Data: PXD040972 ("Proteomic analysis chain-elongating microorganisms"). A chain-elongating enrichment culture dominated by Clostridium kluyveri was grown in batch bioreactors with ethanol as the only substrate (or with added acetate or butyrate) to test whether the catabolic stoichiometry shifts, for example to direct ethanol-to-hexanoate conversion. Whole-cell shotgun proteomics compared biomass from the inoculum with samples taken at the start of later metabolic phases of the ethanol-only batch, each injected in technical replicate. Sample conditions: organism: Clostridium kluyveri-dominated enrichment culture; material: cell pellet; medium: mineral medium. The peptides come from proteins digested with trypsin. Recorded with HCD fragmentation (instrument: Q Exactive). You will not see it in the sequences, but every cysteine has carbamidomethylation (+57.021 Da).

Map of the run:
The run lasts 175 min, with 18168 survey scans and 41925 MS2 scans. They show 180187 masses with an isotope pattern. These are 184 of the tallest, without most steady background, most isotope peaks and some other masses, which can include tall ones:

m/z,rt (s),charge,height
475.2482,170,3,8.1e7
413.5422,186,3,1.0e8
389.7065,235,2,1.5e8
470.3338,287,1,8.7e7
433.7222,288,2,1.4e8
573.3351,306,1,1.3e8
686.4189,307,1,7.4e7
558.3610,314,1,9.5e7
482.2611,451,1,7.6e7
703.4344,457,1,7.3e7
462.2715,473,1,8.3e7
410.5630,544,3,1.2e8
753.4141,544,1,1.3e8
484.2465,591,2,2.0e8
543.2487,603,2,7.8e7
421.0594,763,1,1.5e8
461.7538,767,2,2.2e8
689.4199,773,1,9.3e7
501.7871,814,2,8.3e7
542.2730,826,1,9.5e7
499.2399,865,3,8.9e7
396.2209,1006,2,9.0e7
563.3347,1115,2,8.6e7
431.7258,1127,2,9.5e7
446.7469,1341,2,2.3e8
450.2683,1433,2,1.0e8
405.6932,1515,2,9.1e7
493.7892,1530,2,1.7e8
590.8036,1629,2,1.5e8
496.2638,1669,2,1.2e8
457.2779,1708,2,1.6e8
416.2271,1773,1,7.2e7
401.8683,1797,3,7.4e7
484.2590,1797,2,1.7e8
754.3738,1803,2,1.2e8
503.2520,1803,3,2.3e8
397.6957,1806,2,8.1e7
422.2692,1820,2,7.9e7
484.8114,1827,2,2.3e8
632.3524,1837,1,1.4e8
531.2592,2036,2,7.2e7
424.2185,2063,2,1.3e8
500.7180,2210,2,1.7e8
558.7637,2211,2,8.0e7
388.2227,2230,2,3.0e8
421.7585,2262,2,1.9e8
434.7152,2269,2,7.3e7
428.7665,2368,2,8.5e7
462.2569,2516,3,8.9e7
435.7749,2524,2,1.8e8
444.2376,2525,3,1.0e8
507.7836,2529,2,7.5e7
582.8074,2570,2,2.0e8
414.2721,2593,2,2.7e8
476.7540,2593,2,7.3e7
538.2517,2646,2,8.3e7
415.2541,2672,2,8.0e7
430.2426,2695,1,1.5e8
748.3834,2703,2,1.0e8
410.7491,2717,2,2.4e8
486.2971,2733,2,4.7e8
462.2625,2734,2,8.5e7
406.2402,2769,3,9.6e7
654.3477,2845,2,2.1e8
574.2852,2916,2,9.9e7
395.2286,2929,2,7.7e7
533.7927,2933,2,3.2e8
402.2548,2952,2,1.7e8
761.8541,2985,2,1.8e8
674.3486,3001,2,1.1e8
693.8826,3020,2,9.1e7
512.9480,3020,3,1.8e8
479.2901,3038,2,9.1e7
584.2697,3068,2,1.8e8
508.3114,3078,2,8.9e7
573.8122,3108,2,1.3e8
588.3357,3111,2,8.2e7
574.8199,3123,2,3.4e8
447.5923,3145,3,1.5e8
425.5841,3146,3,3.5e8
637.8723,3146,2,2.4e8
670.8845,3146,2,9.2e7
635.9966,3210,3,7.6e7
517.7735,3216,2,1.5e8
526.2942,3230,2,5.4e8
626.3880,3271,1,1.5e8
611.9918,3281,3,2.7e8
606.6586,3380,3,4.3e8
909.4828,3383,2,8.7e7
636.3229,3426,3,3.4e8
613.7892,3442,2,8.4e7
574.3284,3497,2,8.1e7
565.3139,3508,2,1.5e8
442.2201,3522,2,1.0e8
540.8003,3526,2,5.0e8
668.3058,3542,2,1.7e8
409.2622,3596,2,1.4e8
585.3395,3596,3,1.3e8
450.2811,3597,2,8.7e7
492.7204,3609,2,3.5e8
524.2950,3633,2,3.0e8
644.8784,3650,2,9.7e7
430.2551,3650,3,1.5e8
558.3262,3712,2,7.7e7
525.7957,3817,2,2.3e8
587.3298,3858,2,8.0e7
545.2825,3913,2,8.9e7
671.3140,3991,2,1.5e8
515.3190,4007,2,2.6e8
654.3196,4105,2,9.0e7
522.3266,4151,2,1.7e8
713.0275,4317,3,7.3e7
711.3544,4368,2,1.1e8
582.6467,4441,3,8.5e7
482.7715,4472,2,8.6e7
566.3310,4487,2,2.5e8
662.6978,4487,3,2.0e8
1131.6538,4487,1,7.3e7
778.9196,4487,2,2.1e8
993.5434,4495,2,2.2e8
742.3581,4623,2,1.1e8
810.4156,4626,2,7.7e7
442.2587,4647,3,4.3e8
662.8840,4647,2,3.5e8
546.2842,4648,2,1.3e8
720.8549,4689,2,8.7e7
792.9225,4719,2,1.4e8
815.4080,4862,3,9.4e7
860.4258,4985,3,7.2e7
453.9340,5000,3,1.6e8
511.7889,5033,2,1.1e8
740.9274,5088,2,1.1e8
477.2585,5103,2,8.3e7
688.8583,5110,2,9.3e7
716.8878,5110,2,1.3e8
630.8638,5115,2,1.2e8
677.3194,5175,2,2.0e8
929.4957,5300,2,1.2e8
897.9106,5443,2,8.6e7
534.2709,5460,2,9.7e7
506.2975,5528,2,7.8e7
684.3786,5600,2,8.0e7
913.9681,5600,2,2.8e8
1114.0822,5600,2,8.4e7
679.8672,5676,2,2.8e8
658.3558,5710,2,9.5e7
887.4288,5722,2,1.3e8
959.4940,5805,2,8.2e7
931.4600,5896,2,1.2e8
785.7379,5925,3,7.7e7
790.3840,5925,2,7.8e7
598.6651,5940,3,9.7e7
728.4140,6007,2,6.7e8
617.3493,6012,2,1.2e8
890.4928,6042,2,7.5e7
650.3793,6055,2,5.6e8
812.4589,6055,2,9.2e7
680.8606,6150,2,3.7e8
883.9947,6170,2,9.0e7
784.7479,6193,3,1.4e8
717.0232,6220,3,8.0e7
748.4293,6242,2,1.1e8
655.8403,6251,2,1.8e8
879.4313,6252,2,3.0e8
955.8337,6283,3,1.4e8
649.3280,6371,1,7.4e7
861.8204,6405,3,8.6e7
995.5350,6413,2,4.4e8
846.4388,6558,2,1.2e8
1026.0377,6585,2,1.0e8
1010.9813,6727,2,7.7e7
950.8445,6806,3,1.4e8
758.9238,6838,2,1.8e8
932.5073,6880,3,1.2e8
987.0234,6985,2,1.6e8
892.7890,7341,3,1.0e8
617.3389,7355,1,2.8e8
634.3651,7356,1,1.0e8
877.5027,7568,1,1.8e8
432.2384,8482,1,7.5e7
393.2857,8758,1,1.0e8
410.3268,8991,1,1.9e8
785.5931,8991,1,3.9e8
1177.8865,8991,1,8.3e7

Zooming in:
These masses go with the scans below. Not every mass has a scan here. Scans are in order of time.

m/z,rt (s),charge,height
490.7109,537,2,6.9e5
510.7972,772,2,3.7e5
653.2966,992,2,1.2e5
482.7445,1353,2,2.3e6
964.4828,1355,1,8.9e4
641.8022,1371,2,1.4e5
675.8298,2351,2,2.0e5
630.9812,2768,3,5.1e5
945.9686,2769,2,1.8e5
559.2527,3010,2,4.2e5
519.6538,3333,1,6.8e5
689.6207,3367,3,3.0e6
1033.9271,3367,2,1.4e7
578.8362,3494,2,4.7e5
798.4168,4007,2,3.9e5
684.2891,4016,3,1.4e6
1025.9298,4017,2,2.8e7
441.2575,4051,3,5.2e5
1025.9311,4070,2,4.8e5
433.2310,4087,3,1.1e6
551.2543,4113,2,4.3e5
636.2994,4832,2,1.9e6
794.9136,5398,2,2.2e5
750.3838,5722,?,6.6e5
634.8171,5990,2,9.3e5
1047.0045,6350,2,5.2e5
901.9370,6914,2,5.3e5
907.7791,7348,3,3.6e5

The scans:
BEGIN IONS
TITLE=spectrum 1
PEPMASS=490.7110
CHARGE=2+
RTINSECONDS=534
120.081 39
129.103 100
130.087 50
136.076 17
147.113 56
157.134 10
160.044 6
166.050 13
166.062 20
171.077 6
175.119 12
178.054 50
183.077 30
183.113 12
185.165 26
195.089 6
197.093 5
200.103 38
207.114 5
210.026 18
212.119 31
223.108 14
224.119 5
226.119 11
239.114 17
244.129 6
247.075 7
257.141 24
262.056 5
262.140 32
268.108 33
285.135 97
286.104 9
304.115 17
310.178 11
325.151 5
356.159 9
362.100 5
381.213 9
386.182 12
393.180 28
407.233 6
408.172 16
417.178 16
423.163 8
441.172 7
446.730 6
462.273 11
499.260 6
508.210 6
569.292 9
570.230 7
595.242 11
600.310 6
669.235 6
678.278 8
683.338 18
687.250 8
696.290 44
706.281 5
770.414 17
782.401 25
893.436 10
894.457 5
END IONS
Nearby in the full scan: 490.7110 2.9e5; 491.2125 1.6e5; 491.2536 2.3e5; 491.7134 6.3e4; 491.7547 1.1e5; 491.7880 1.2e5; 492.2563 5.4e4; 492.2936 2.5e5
Interpreted peaks:
147.11,y_1+
262.14,y_2+
393.18,y_3+
508.21,y_4+
595.24,y_5+
696.29,y_6+
417.18,y_7++
285.14,b_2+
386.18,b_3+
129.10,y_1-H2O+
130.09,y_1-NH3+
244.13,y_2-H2O+
678.28,y_6-H2O+
408.17,y_7-H2O++
570.23,b_5-H2O+
257.14,a_2+
286.10,internal TSD-H2O
304.12,internal TSD
362.10,internal DMD
441.17,internal HTSD
120.08,immonium F
Leading candidate: FHTSDMDK [99%]

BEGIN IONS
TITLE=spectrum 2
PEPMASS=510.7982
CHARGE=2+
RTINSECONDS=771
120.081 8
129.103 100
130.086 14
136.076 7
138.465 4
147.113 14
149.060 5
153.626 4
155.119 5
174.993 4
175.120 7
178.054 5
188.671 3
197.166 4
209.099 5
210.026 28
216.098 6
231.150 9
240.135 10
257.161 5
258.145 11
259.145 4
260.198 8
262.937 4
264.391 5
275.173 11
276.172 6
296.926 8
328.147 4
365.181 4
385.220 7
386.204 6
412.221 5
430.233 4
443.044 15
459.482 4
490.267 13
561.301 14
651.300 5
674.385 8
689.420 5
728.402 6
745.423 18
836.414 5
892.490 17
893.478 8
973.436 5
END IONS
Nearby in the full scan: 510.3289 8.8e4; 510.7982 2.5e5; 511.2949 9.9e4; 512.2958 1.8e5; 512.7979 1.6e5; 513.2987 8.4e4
Interpreted peaks:
147.11,y_1+
275.17,y_2+
490.27,y_4+
561.30,y_5+
674.39,y_6+
745.42,y_7+
892.49,y_8+
276.17,b_2+
129.10,y_1-H2O+
130.09,y_1-NH3+
258.15,y_2-NH3+
385.22,y_3-H2O+
386.20,y_3-NH3+
259.15,b_2-NH3+
257.16,b_5-H2O++
120.08,immonium F
Leading candidate: KFALASQQK [90%]

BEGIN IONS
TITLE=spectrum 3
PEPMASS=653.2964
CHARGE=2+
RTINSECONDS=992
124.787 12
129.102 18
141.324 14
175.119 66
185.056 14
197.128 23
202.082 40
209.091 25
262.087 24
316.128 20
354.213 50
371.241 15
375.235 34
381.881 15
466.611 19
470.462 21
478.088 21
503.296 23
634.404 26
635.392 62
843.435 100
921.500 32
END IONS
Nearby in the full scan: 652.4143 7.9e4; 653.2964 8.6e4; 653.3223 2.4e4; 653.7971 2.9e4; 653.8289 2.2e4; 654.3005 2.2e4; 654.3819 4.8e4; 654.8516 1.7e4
Interpreted peaks:
175.12,y_1+
503.30,y_4+
843.44,y_7+
202.08,b_2+
316.13,b_3+
185.06,b_2-NH3+
Leading candidate: SNNM[Oxidation]PQDTINR [99%]

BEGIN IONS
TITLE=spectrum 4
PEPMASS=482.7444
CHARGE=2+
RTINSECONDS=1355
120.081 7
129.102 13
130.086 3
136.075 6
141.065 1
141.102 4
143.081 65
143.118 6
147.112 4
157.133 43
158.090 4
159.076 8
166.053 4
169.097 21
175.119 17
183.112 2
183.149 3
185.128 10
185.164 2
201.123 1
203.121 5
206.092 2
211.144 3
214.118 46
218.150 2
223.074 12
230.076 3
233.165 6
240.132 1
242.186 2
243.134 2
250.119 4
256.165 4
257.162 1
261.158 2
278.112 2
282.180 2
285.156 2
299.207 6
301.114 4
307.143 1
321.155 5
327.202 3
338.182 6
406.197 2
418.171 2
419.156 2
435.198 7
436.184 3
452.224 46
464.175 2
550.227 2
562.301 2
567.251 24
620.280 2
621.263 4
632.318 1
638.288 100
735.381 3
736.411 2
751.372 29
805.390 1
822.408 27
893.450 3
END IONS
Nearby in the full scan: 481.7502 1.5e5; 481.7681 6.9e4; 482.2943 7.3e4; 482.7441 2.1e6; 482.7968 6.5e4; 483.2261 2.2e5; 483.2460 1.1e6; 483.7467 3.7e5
Interpreted peaks:
175.12,y_1+
338.18,y_2+
452.22,y_3+
567.25,y_4+
638.29,y_5+
751.37,y_6+
822.41,y_7+
893.45,y_8+
143.08,b_2+
214.12,b_3+
327.20,b_4+
158.09,y_1-NH3+
321.16,y_2-NH3+
435.20,y_3-NH3+
550.23,y_4-NH3+
620.28,y_5-H2O+
621.26,y_5-NH3+
805.39,y_7-NH3+
299.21,a_4+
157.13,internal AI-CO
185.13,internal AI
230.08,internal DN
250.12,internal NY-CO
256.17,internal AAI
278.11,internal NY
301.11,internal ADN
464.18,internal ADNY
136.08,immonium Y
Leading candidate: AAAIADNYR [99%]

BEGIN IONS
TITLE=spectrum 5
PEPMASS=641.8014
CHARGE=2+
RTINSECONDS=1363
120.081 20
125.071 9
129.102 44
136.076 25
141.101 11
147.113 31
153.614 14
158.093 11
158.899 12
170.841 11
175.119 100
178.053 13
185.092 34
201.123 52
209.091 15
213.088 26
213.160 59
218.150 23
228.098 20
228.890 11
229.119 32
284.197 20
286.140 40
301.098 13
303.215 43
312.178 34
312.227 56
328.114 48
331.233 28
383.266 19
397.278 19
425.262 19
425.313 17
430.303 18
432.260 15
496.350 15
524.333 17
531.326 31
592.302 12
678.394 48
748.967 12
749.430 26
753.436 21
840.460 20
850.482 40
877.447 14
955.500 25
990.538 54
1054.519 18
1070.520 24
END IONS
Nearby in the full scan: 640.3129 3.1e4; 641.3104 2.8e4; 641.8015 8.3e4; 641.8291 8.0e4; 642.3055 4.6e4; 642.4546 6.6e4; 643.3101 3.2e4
Interpreted peaks:
175.12,y_1+
312.18,y_2+
425.26,y_3+
524.33,y_4+
753.44,y_6+
840.46,y_7+
955.50,y_8+
1070.52,y_9+
213.09,b_2+
328.11,b_3+
158.09,y_1-NH3+
185.09,a_2+
Leading candidate: DPDDSTQVIHR [90%]

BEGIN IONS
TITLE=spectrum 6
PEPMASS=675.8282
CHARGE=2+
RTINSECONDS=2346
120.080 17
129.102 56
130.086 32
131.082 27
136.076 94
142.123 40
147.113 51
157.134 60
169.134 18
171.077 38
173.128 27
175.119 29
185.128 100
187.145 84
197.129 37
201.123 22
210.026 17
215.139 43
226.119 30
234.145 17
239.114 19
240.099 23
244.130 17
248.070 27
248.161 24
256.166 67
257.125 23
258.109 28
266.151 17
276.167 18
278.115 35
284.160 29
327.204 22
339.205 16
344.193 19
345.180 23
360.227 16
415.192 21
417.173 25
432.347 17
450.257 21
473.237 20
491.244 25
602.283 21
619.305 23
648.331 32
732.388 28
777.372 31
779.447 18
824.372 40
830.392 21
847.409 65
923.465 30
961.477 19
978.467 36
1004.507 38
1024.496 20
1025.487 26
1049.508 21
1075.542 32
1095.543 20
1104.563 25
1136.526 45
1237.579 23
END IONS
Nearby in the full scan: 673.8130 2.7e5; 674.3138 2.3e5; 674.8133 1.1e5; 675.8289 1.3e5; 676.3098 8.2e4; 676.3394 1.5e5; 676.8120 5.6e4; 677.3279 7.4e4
Interpreted peaks:
147.11,y_1+
234.15,y_2+
491.24,y_4+
619.31,y_5+
732.39,y_6+
847.41,y_7+
1136.53,y_10+
1237.58,y_11+
215.14,b_2+
129.10,y_1-H2O+
130.09,y_1-NH3+
344.19,y_3-H2O+
345.18,y_3-NH3+
473.24,y_4-H2O+
602.28,y_5-NH3+
830.39,y_7-NH3+
197.13,b_2-H2O+
284.16,b_3-H2O+
187.15,a_2+
Leading candidate: ITSAMDLQEQSK [90%]

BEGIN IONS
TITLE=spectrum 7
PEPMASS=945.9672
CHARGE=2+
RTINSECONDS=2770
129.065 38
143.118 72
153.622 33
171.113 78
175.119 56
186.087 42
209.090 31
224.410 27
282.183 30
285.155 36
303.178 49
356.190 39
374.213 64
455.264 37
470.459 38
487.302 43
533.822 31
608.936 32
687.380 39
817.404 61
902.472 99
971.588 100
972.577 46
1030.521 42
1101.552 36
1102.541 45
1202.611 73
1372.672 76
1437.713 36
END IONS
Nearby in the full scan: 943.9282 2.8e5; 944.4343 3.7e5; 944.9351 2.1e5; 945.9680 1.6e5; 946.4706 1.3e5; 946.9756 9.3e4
Interpreted peaks:
175.12,y_1+
303.18,y_2+
374.21,y_3+
487.30,y_4+
687.38,y_6+
902.47,y_8+
1030.52,y_9+
1101.55,y_10+
1202.61,y_11+
171.11,b_2+
356.19,b_4+
455.26,b_5+
143.12,a_2+
186.09,internal GQ
285.16,internal VGQ
Leading candidate: AVGQVSM[Oxidation]TAQSQAELAQR [99%]

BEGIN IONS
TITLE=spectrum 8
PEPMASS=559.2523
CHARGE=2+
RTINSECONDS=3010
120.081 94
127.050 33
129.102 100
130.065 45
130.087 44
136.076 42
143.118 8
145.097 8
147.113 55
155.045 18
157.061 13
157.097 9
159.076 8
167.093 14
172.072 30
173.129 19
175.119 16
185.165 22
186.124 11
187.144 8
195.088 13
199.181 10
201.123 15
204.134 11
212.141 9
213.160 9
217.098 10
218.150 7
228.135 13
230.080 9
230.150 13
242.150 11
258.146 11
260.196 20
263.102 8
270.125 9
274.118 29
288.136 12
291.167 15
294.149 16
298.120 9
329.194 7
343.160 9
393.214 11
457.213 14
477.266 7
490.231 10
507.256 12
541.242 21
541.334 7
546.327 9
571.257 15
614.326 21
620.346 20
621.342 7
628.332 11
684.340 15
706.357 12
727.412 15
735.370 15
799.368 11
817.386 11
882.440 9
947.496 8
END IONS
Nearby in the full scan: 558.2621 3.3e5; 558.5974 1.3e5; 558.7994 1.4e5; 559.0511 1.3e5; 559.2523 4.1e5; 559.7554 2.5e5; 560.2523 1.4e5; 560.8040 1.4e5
Interpreted peaks:
147.11,y_1+
294.15,y_2+
457.21,y_3+
571.26,y_4+
684.34,y_5+
799.37,y_6+
172.07,b_2+
129.10,y_1-H2O+
130.09,y_1-NH3+
230.15,y_2-CH4SO+
393.21,y_3-CH4SO+
507.26,y_4-CH4SO+
620.35,y_5-CH4SO+
735.37,y_6-CH4SO+
882.44,y_7-CH4SO+
155.05,b_2-NH3+
343.16,internal DLN
490.23,internal NFDL
120.08,immonium F
136.08,immonium Y
Leading candidate: GNFDLNYM[Oxidation]K [99%]

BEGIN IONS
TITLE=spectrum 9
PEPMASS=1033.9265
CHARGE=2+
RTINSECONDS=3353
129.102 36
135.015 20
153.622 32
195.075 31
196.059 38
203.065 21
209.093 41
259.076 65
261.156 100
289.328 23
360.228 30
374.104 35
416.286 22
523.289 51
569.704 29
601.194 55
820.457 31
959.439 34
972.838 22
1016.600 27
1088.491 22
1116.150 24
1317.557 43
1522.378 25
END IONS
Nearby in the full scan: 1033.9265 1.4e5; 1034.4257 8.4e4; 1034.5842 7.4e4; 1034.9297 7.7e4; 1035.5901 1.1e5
Interpreted peaks:
261.16,y_2+
360.23,y_3+
523.29,y_4+
959.44,y_8+
1088.49,y_9+
1317.56,y_11+
129.10,y_1-H2O+
259.08,b_2-H2O+
374.10,b_3-H2O+
203.07,internal DS
Leading candidate: EM[Oxidation]DSGTLNDEGSYEYVNK [90%]

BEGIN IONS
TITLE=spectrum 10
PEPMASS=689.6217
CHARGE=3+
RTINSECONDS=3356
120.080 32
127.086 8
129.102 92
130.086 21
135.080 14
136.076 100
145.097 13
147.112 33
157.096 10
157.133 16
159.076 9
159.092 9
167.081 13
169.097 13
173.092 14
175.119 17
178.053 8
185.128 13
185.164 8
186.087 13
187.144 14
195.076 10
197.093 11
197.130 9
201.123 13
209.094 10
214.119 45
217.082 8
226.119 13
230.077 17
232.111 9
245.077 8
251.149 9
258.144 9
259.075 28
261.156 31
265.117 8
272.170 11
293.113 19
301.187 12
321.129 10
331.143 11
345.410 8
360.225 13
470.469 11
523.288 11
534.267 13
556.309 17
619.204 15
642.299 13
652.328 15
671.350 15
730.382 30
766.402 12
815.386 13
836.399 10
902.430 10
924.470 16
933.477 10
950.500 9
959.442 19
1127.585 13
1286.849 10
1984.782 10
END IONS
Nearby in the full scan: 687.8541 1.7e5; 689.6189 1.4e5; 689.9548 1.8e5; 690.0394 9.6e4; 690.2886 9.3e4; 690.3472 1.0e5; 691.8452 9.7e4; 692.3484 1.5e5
Same neutral mass as scan 9, at another charge and at about the same time. The peaks in common include that scan's y_2+, y_3+, y_4+ and y_8+.
Interpreted peaks:
147.11,y_1+
261.16,y_2+
360.23,y_3+
523.29,y_4+
652.33,y_5+
815.39,y_6+
902.43,y_7+
959.44,y_8+
129.10,y_1-H2O+
130.09,y_1-NH3+
259.08,b_2-H2O+
619.20,b_6-H2O+
136.08,immonium Y
Leading candidate: EM[Oxidation]DSGTLNDEGSYEYVNK [90%]

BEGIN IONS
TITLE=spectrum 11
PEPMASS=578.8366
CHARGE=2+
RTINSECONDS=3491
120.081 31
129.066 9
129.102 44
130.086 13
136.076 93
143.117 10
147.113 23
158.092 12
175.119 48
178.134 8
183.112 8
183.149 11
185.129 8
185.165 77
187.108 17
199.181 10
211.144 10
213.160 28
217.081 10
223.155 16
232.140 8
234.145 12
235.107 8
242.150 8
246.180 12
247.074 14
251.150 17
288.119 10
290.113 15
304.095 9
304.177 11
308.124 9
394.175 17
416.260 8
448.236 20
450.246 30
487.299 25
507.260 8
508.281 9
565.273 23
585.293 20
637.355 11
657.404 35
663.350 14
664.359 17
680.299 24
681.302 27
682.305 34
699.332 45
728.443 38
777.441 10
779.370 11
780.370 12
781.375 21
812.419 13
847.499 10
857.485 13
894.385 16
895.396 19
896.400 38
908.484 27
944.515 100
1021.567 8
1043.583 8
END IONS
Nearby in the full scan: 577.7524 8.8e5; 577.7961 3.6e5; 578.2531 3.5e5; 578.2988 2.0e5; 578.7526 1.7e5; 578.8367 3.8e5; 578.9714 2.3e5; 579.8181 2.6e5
Interpreted peaks:
175.12,y_1+
416.26,y_4+
487.30,y_5+
657.40,y_7+
728.44,y_8+
857.49,y_9+
944.52,y_10+
1043.58,y_11+
213.16,b_2+
158.09,y_1-NH3+
185.17,a_2+
242.15,internal AGI
288.12,internal SEA
Leading candidate: IVSEAGIAAGIR [99%]

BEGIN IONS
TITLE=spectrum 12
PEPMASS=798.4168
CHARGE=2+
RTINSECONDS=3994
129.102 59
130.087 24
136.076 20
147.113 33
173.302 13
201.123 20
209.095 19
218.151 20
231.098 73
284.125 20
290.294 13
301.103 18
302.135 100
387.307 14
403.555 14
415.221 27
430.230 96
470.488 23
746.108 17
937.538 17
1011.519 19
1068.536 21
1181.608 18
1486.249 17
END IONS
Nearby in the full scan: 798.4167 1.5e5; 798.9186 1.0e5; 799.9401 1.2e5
Interpreted peaks:
147.11,y_1+
430.23,y_4+
1011.52,y_9+
1068.54,y_10+
1181.61,y_11+
231.10,b_2+
302.14,b_3+
415.22,b_4+
129.10,y_1-H2O+
130.09,y_1-NH3+
284.13,b_3-H2O+
Leading candidate: TEAILGPNEQIPGEK [99%]

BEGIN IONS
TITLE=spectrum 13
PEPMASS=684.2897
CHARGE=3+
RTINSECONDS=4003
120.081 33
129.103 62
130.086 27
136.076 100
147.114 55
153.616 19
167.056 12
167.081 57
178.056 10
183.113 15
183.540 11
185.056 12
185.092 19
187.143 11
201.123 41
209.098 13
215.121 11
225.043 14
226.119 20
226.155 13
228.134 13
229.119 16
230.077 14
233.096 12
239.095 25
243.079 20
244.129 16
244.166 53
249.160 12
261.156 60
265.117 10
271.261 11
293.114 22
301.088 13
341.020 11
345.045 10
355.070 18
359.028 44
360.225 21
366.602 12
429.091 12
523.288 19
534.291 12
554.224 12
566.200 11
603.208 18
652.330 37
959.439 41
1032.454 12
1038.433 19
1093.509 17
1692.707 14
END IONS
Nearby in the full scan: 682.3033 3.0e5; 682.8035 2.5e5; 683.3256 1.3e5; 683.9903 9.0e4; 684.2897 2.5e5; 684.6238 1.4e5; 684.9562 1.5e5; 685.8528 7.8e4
Against scan 9, the neutral mass is about 15.99 Da lighter. The peaks in common include that scan's y_2+, y_3+, y_4+ and y_8+.
Interpreted peaks:
147.11,y_1+
261.16,y_2+
360.23,y_3+
523.29,y_4+
652.33,y_5+
959.44,y_8+
129.10,y_1-H2O+
130.09,y_1-NH3+
244.13,y_2-NH3+
243.08,b_2-H2O+
603.21,b_6-H2O+
233.10,a_2+
136.08,immonium Y
Leading candidate: EMDSGTLNDEGSYEYVNK [90%]

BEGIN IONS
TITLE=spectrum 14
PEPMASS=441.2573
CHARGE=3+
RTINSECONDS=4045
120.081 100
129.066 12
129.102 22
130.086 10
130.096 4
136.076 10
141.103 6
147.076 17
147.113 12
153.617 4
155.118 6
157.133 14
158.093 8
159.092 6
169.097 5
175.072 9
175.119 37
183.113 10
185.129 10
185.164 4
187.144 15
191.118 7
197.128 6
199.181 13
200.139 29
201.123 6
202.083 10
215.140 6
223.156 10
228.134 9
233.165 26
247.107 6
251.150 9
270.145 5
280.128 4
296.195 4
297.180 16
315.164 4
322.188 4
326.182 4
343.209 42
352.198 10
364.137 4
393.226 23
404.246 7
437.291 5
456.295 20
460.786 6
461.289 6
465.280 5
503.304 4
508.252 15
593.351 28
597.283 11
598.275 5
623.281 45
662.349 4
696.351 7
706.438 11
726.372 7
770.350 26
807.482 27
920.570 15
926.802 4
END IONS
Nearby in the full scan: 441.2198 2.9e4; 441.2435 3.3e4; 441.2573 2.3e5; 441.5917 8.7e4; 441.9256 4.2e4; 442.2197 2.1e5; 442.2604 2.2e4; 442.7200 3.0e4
Interpreted peaks:
175.12,y_1+
343.21,y_3+
456.30,y_4+
593.35,y_5+
297.18,y_5++
706.44,y_6+
807.48,y_7+
404.25,y_7++
920.57,y_8+
460.79,y_8++
175.07,b_2+
158.09,y_1-NH3+
326.18,y_3-NH3+
147.08,a_2+
352.20,internal TLH
461.29,internal LHIP
465.28,internal ITLH
Leading candidate: SSNIITLHIPAR [99%]

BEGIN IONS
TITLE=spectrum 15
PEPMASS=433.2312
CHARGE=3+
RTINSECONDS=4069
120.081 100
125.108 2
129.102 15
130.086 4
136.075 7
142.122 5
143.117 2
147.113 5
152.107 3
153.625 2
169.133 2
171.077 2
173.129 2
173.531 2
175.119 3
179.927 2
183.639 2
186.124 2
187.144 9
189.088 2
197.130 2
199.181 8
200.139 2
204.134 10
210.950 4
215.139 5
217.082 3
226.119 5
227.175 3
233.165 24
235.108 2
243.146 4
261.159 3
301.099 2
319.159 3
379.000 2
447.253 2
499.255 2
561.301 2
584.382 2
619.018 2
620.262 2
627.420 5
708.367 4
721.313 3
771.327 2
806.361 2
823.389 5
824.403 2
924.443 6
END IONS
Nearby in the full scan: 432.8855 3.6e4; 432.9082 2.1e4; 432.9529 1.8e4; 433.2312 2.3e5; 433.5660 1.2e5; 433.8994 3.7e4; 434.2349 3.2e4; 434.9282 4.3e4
Interpreted peaks:
147.11,y_1+
204.13,y_2+
319.16,y_3+
447.25,y_4+
561.30,y_5+
708.37,y_6+
823.39,y_7+
924.44,y_8+
261.16,b_2+
129.10,y_1-H2O+
130.09,y_1-NH3+
186.12,y_2-H2O+
806.36,y_7-NH3+
243.15,b_2-H2O+
233.17,a_2+
187.14,internal LT-CO
189.09,internal TD-CO
197.13,internal LT-H2O
199.18,internal LL-CO
215.14,internal LT
217.08,internal TD
227.18,internal LL
120.08,immonium F
Leading candidate: FLLTDFNKDGK [99%]

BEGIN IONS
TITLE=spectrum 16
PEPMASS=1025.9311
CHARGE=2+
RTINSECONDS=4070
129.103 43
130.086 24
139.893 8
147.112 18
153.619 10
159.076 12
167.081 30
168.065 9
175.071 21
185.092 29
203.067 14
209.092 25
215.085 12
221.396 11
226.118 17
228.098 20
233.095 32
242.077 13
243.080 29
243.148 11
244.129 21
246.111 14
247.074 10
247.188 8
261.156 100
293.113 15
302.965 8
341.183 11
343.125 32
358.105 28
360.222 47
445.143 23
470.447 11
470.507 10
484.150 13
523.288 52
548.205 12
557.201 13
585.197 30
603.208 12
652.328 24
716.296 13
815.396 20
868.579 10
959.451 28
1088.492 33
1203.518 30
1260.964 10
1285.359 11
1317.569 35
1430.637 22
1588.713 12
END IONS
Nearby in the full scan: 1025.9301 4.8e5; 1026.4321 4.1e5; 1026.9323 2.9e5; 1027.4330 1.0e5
The same neutral mass as scan 13, at another charge. Recurring here: scan 13's y_1+, y_2+, y_3+, y_4+, y_5+ and y_8+.
Interpreted peaks:
147.11,y_1+
261.16,y_2+
360.22,y_3+
523.29,y_4+
652.33,y_5+
815.40,y_6+
959.45,y_8+
1088.49,y_9+
1203.52,y_10+
1317.57,y_11+
1430.64,y_12+
1588.71,y_14+
129.10,y_1-H2O+
130.09,y_1-NH3+
244.13,y_2-NH3+
243.08,b_2-H2O+
358.11,b_3-H2O+
445.14,b_4-H2O+
603.21,b_6-H2O+
716.30,b_7-H2O+
233.10,a_2+
159.08,internal GT
175.07,internal DS-CO
203.07,internal DS
228.10,internal SGT-H2O
246.11,internal SGT
247.07,internal MD
293.11,internal YE
Leading candidate: EMDSGTLNDEGSYEYVNK [99%]

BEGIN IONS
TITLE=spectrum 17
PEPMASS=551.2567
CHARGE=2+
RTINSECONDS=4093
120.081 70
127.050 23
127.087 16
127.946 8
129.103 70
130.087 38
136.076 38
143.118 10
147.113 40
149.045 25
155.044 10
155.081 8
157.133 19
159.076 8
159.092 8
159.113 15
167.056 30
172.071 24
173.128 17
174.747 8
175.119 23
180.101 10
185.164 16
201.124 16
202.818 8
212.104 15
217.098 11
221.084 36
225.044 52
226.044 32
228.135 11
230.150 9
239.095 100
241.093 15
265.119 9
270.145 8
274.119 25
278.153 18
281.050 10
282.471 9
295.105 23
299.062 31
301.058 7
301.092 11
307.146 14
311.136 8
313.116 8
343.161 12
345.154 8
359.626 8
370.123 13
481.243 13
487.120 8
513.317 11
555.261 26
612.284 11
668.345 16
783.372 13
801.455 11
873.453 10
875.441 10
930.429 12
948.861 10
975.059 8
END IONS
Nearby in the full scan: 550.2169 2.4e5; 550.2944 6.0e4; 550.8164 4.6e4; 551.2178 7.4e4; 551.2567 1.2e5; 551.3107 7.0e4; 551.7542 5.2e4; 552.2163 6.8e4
Against scan 8, this peptide measures about 15.99 Da lighter. The peaks in common include that scan's b_2+ and y_1+. Shifted by that mass: that scan's y_2+ to 278.15, y_4+ to 555.26, y_5+ to 668.35, y_6+ to 783.37.
Interpreted peaks:
147.11,y_1+
278.15,y_2+
555.26,y_4+
668.35,y_5+
783.37,y_6+
930.43,y_7+
172.07,b_2+
129.10,y_1-H2O+
130.09,y_1-NH3+
155.04,b_2-NH3+
343.16,internal DLN
120.08,immonium F
136.08,immonium Y
Leading candidate: GNFDLNYMK [99%]

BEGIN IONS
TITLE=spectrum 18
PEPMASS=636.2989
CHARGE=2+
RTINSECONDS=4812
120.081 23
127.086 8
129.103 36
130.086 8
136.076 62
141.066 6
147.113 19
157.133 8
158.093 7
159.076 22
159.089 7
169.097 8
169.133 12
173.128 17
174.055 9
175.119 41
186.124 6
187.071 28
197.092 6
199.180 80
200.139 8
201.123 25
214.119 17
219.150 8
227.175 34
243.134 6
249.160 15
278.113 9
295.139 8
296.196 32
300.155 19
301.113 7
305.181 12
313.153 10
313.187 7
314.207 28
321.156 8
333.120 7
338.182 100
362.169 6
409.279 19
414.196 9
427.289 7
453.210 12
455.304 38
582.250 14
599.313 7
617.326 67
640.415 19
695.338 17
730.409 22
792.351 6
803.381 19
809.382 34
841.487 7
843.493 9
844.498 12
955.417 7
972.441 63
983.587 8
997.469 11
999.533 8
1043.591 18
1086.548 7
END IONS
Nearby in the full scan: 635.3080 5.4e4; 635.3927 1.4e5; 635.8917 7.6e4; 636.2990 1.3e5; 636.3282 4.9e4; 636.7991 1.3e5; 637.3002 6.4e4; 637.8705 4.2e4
Interpreted peaks:
175.12,y_1+
338.18,y_2+
453.21,y_3+
582.25,y_4+
695.34,y_5+
809.38,y_6+
972.44,y_7+
187.07,b_2+
300.16,b_3+
158.09,y_1-NH3+
321.16,y_2-NH3+
792.35,y_6-NH3+
955.42,y_7-NH3+
159.08,a_2+
136.08,immonium Y
Leading candidate: DAIYNIEDYR [99%]
Probable second peptide in the scan: IISIILPSQTGK (2+), giving y_1+ 147.11, b_2+ 227.18, y_3+ 305.18, b_3+ 314.21, b_4+ 427.29, y_6+ 617.33, y_7+ 730.41, y_8+ 843.49

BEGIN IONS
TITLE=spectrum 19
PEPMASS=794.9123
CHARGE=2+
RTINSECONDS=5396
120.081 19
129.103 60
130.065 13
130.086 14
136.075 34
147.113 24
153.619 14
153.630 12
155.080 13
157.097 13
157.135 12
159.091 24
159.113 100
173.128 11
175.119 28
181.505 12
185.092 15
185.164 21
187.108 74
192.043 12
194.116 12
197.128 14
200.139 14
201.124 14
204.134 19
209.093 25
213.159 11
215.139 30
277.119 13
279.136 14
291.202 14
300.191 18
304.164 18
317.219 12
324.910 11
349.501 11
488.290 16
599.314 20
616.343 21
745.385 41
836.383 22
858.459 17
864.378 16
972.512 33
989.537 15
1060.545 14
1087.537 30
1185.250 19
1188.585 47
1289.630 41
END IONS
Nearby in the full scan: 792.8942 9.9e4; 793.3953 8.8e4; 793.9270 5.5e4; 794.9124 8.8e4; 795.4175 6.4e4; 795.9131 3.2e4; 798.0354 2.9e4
Interpreted peaks:
175.12,y_1+
304.16,y_2+
616.34,y_5+
745.39,y_6+
858.46,y_7+
972.51,y_8+
1087.54,y_9+
1188.59,y_10+
1289.63,y_11+
187.11,b_2+
300.19,b_3+
159.11,a_2+
185.16,internal VL-CO
197.13,internal LT-H2O
213.16,internal VL
215.14,internal LT
Leading candidate: SVLTTDNIEQAIER [99%]

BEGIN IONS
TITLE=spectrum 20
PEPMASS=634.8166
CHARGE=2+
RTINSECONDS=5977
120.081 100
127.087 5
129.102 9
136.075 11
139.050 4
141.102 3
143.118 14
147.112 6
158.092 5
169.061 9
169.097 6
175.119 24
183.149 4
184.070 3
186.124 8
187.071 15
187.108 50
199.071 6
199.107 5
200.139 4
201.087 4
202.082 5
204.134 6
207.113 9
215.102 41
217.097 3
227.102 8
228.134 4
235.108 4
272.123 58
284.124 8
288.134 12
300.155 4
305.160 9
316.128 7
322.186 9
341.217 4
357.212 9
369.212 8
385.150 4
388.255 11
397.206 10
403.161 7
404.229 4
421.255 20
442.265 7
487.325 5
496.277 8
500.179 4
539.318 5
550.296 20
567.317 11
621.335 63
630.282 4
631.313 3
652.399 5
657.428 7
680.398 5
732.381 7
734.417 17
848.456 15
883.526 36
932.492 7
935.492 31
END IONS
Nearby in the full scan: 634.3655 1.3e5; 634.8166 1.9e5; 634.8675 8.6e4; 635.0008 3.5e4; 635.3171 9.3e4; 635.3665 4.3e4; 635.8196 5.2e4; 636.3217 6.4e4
Interpreted peaks:
175.12,y_1+
322.19,y_2+
421.26,y_3+
550.30,y_4+
621.34,y_5+
734.42,y_6+
848.46,y_7+
935.49,y_8+
187.07,b_2+
158.09,y_1-NH3+
305.16,y_2-NH3+
404.23,y_3-NH3+
169.06,b_2-H2O+
316.13,b_3-H2O+
403.16,b_4-H2O+
630.28,b_6-H2O+
184.07,internal SN-H2O
200.14,internal NI-CO
201.09,internal AE
202.08,internal SN
207.11,internal FS-CO
217.10,internal FS-H2O
228.13,internal NI
235.11,internal FS
300.16,internal AEV
120.08,immonium F
Leading candidate: EGFSNIAEVFR [99%]

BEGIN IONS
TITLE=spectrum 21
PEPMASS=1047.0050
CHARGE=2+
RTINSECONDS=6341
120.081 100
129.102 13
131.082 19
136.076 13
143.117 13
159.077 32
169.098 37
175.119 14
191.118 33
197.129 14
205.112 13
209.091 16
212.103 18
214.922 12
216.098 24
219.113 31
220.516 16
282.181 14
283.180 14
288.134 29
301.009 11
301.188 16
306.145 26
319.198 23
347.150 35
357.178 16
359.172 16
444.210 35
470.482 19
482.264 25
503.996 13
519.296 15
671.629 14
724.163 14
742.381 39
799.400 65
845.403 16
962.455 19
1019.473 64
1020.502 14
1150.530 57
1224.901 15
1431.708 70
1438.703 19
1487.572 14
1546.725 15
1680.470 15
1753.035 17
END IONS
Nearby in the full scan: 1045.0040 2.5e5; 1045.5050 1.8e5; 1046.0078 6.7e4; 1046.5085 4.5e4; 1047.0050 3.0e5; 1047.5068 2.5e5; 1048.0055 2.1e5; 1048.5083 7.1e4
Interpreted peaks:
319.20,y_3+
482.26,y_4+
742.38,y_6+
799.40,y_7+
962.46,y_8+
1019.47,y_9+
1150.53,y_10+
1431.71,y_13+
1546.73,y_14+
219.11,b_2+
306.15,b_3+
129.10,y_1-H2O+
301.19,y_3-H2O+
288.13,b_3-H2O+
359.17,b_4-H2O+
191.12,a_2+
131.08,internal AS-CO
159.08,internal AS
169.10,internal PA
216.10,internal SAG
282.18,internal PAI
357.18,internal AGLD
120.08,immonium F
136.08,immonium Y
Leading candidate: FASAGLDPAIMGYGPYYATK [99%]

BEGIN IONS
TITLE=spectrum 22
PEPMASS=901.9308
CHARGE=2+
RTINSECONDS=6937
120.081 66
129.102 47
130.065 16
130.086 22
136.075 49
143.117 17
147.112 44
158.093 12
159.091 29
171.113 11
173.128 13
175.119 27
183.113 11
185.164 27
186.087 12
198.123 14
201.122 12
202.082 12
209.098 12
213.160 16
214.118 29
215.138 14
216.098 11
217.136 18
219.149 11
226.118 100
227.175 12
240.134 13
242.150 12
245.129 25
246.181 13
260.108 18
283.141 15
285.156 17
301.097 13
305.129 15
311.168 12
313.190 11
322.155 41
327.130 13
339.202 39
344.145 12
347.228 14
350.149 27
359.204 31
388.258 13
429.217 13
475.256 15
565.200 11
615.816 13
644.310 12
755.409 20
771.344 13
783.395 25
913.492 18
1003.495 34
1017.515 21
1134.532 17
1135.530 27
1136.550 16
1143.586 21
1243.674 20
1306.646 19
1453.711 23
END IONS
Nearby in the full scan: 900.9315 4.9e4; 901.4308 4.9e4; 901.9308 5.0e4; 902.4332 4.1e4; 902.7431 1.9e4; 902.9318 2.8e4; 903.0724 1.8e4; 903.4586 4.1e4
Interpreted peaks:
175.12,y_1+
359.20,y_3+
755.41,y_6+
913.49,y_8+
1143.59,y_10+
1306.65,y_11+
1453.71,y_12+
350.15,b_2+
158.09,y_1-NH3+
245.13,y_2-NH3+
322.16,a_2+
120.08,immonium F
136.08,immonium Y
159.09,immonium W
Leading candidate: WYFYTESAPWLPSR [90%]

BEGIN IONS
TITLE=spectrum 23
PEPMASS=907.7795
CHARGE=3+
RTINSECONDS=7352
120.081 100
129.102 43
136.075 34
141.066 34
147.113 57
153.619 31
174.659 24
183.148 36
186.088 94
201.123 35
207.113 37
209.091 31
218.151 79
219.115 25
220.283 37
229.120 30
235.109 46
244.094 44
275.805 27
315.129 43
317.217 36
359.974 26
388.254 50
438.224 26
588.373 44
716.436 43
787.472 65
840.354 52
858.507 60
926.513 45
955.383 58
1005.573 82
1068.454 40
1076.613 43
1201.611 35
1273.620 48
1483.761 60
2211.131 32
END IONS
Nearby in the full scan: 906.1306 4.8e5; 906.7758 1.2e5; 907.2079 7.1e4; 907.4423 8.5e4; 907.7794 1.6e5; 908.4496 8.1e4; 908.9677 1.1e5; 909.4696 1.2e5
Interpreted peaks: -
Leading candidate: no confident match

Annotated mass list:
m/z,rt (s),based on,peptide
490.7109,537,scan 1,FHTSDMDK
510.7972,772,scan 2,KFALASQQK
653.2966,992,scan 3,SNNM[Oxidation]PQDTINR
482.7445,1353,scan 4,AAAIADNYR
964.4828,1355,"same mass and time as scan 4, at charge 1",AAAIADNYR
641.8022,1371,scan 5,DPDDSTQVIHR
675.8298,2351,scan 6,ITSAMDLQEQSK
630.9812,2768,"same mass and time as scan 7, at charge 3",AVGQVSM[Oxidation]TAQSQAELAQR
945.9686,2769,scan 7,AVGQVSM[Oxidation]TAQSQAELAQR
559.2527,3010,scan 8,GNFDLNYM[Oxidation]K
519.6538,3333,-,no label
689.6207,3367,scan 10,EM[Oxidation]DSGTLNDEGSYEYVNK
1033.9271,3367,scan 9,EM[Oxidation]DSGTLNDEGSYEYVNK
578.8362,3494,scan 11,IVSEAGIAAGIR
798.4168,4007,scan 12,TEAILGPNEQIPGEK
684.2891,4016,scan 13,EMDSGTLNDEGSYEYVNK
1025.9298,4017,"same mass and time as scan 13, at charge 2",EMDSGTLNDEGSYEYVNK
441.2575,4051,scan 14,SSNIITLHIPAR
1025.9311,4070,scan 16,EMDSGTLNDEGSYEYVNK
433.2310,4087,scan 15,FLLTDFNKDGK
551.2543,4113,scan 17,GNFDLNYMK
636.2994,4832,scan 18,DAIYNIEDYR
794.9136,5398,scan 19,SVLTTDNIEQAIER
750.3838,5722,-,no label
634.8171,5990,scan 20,EGFSNIAEVFR
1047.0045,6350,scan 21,FASAGLDPAIMGYGPYYATK
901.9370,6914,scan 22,WYFYTESAPWLPSR
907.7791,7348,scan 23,no label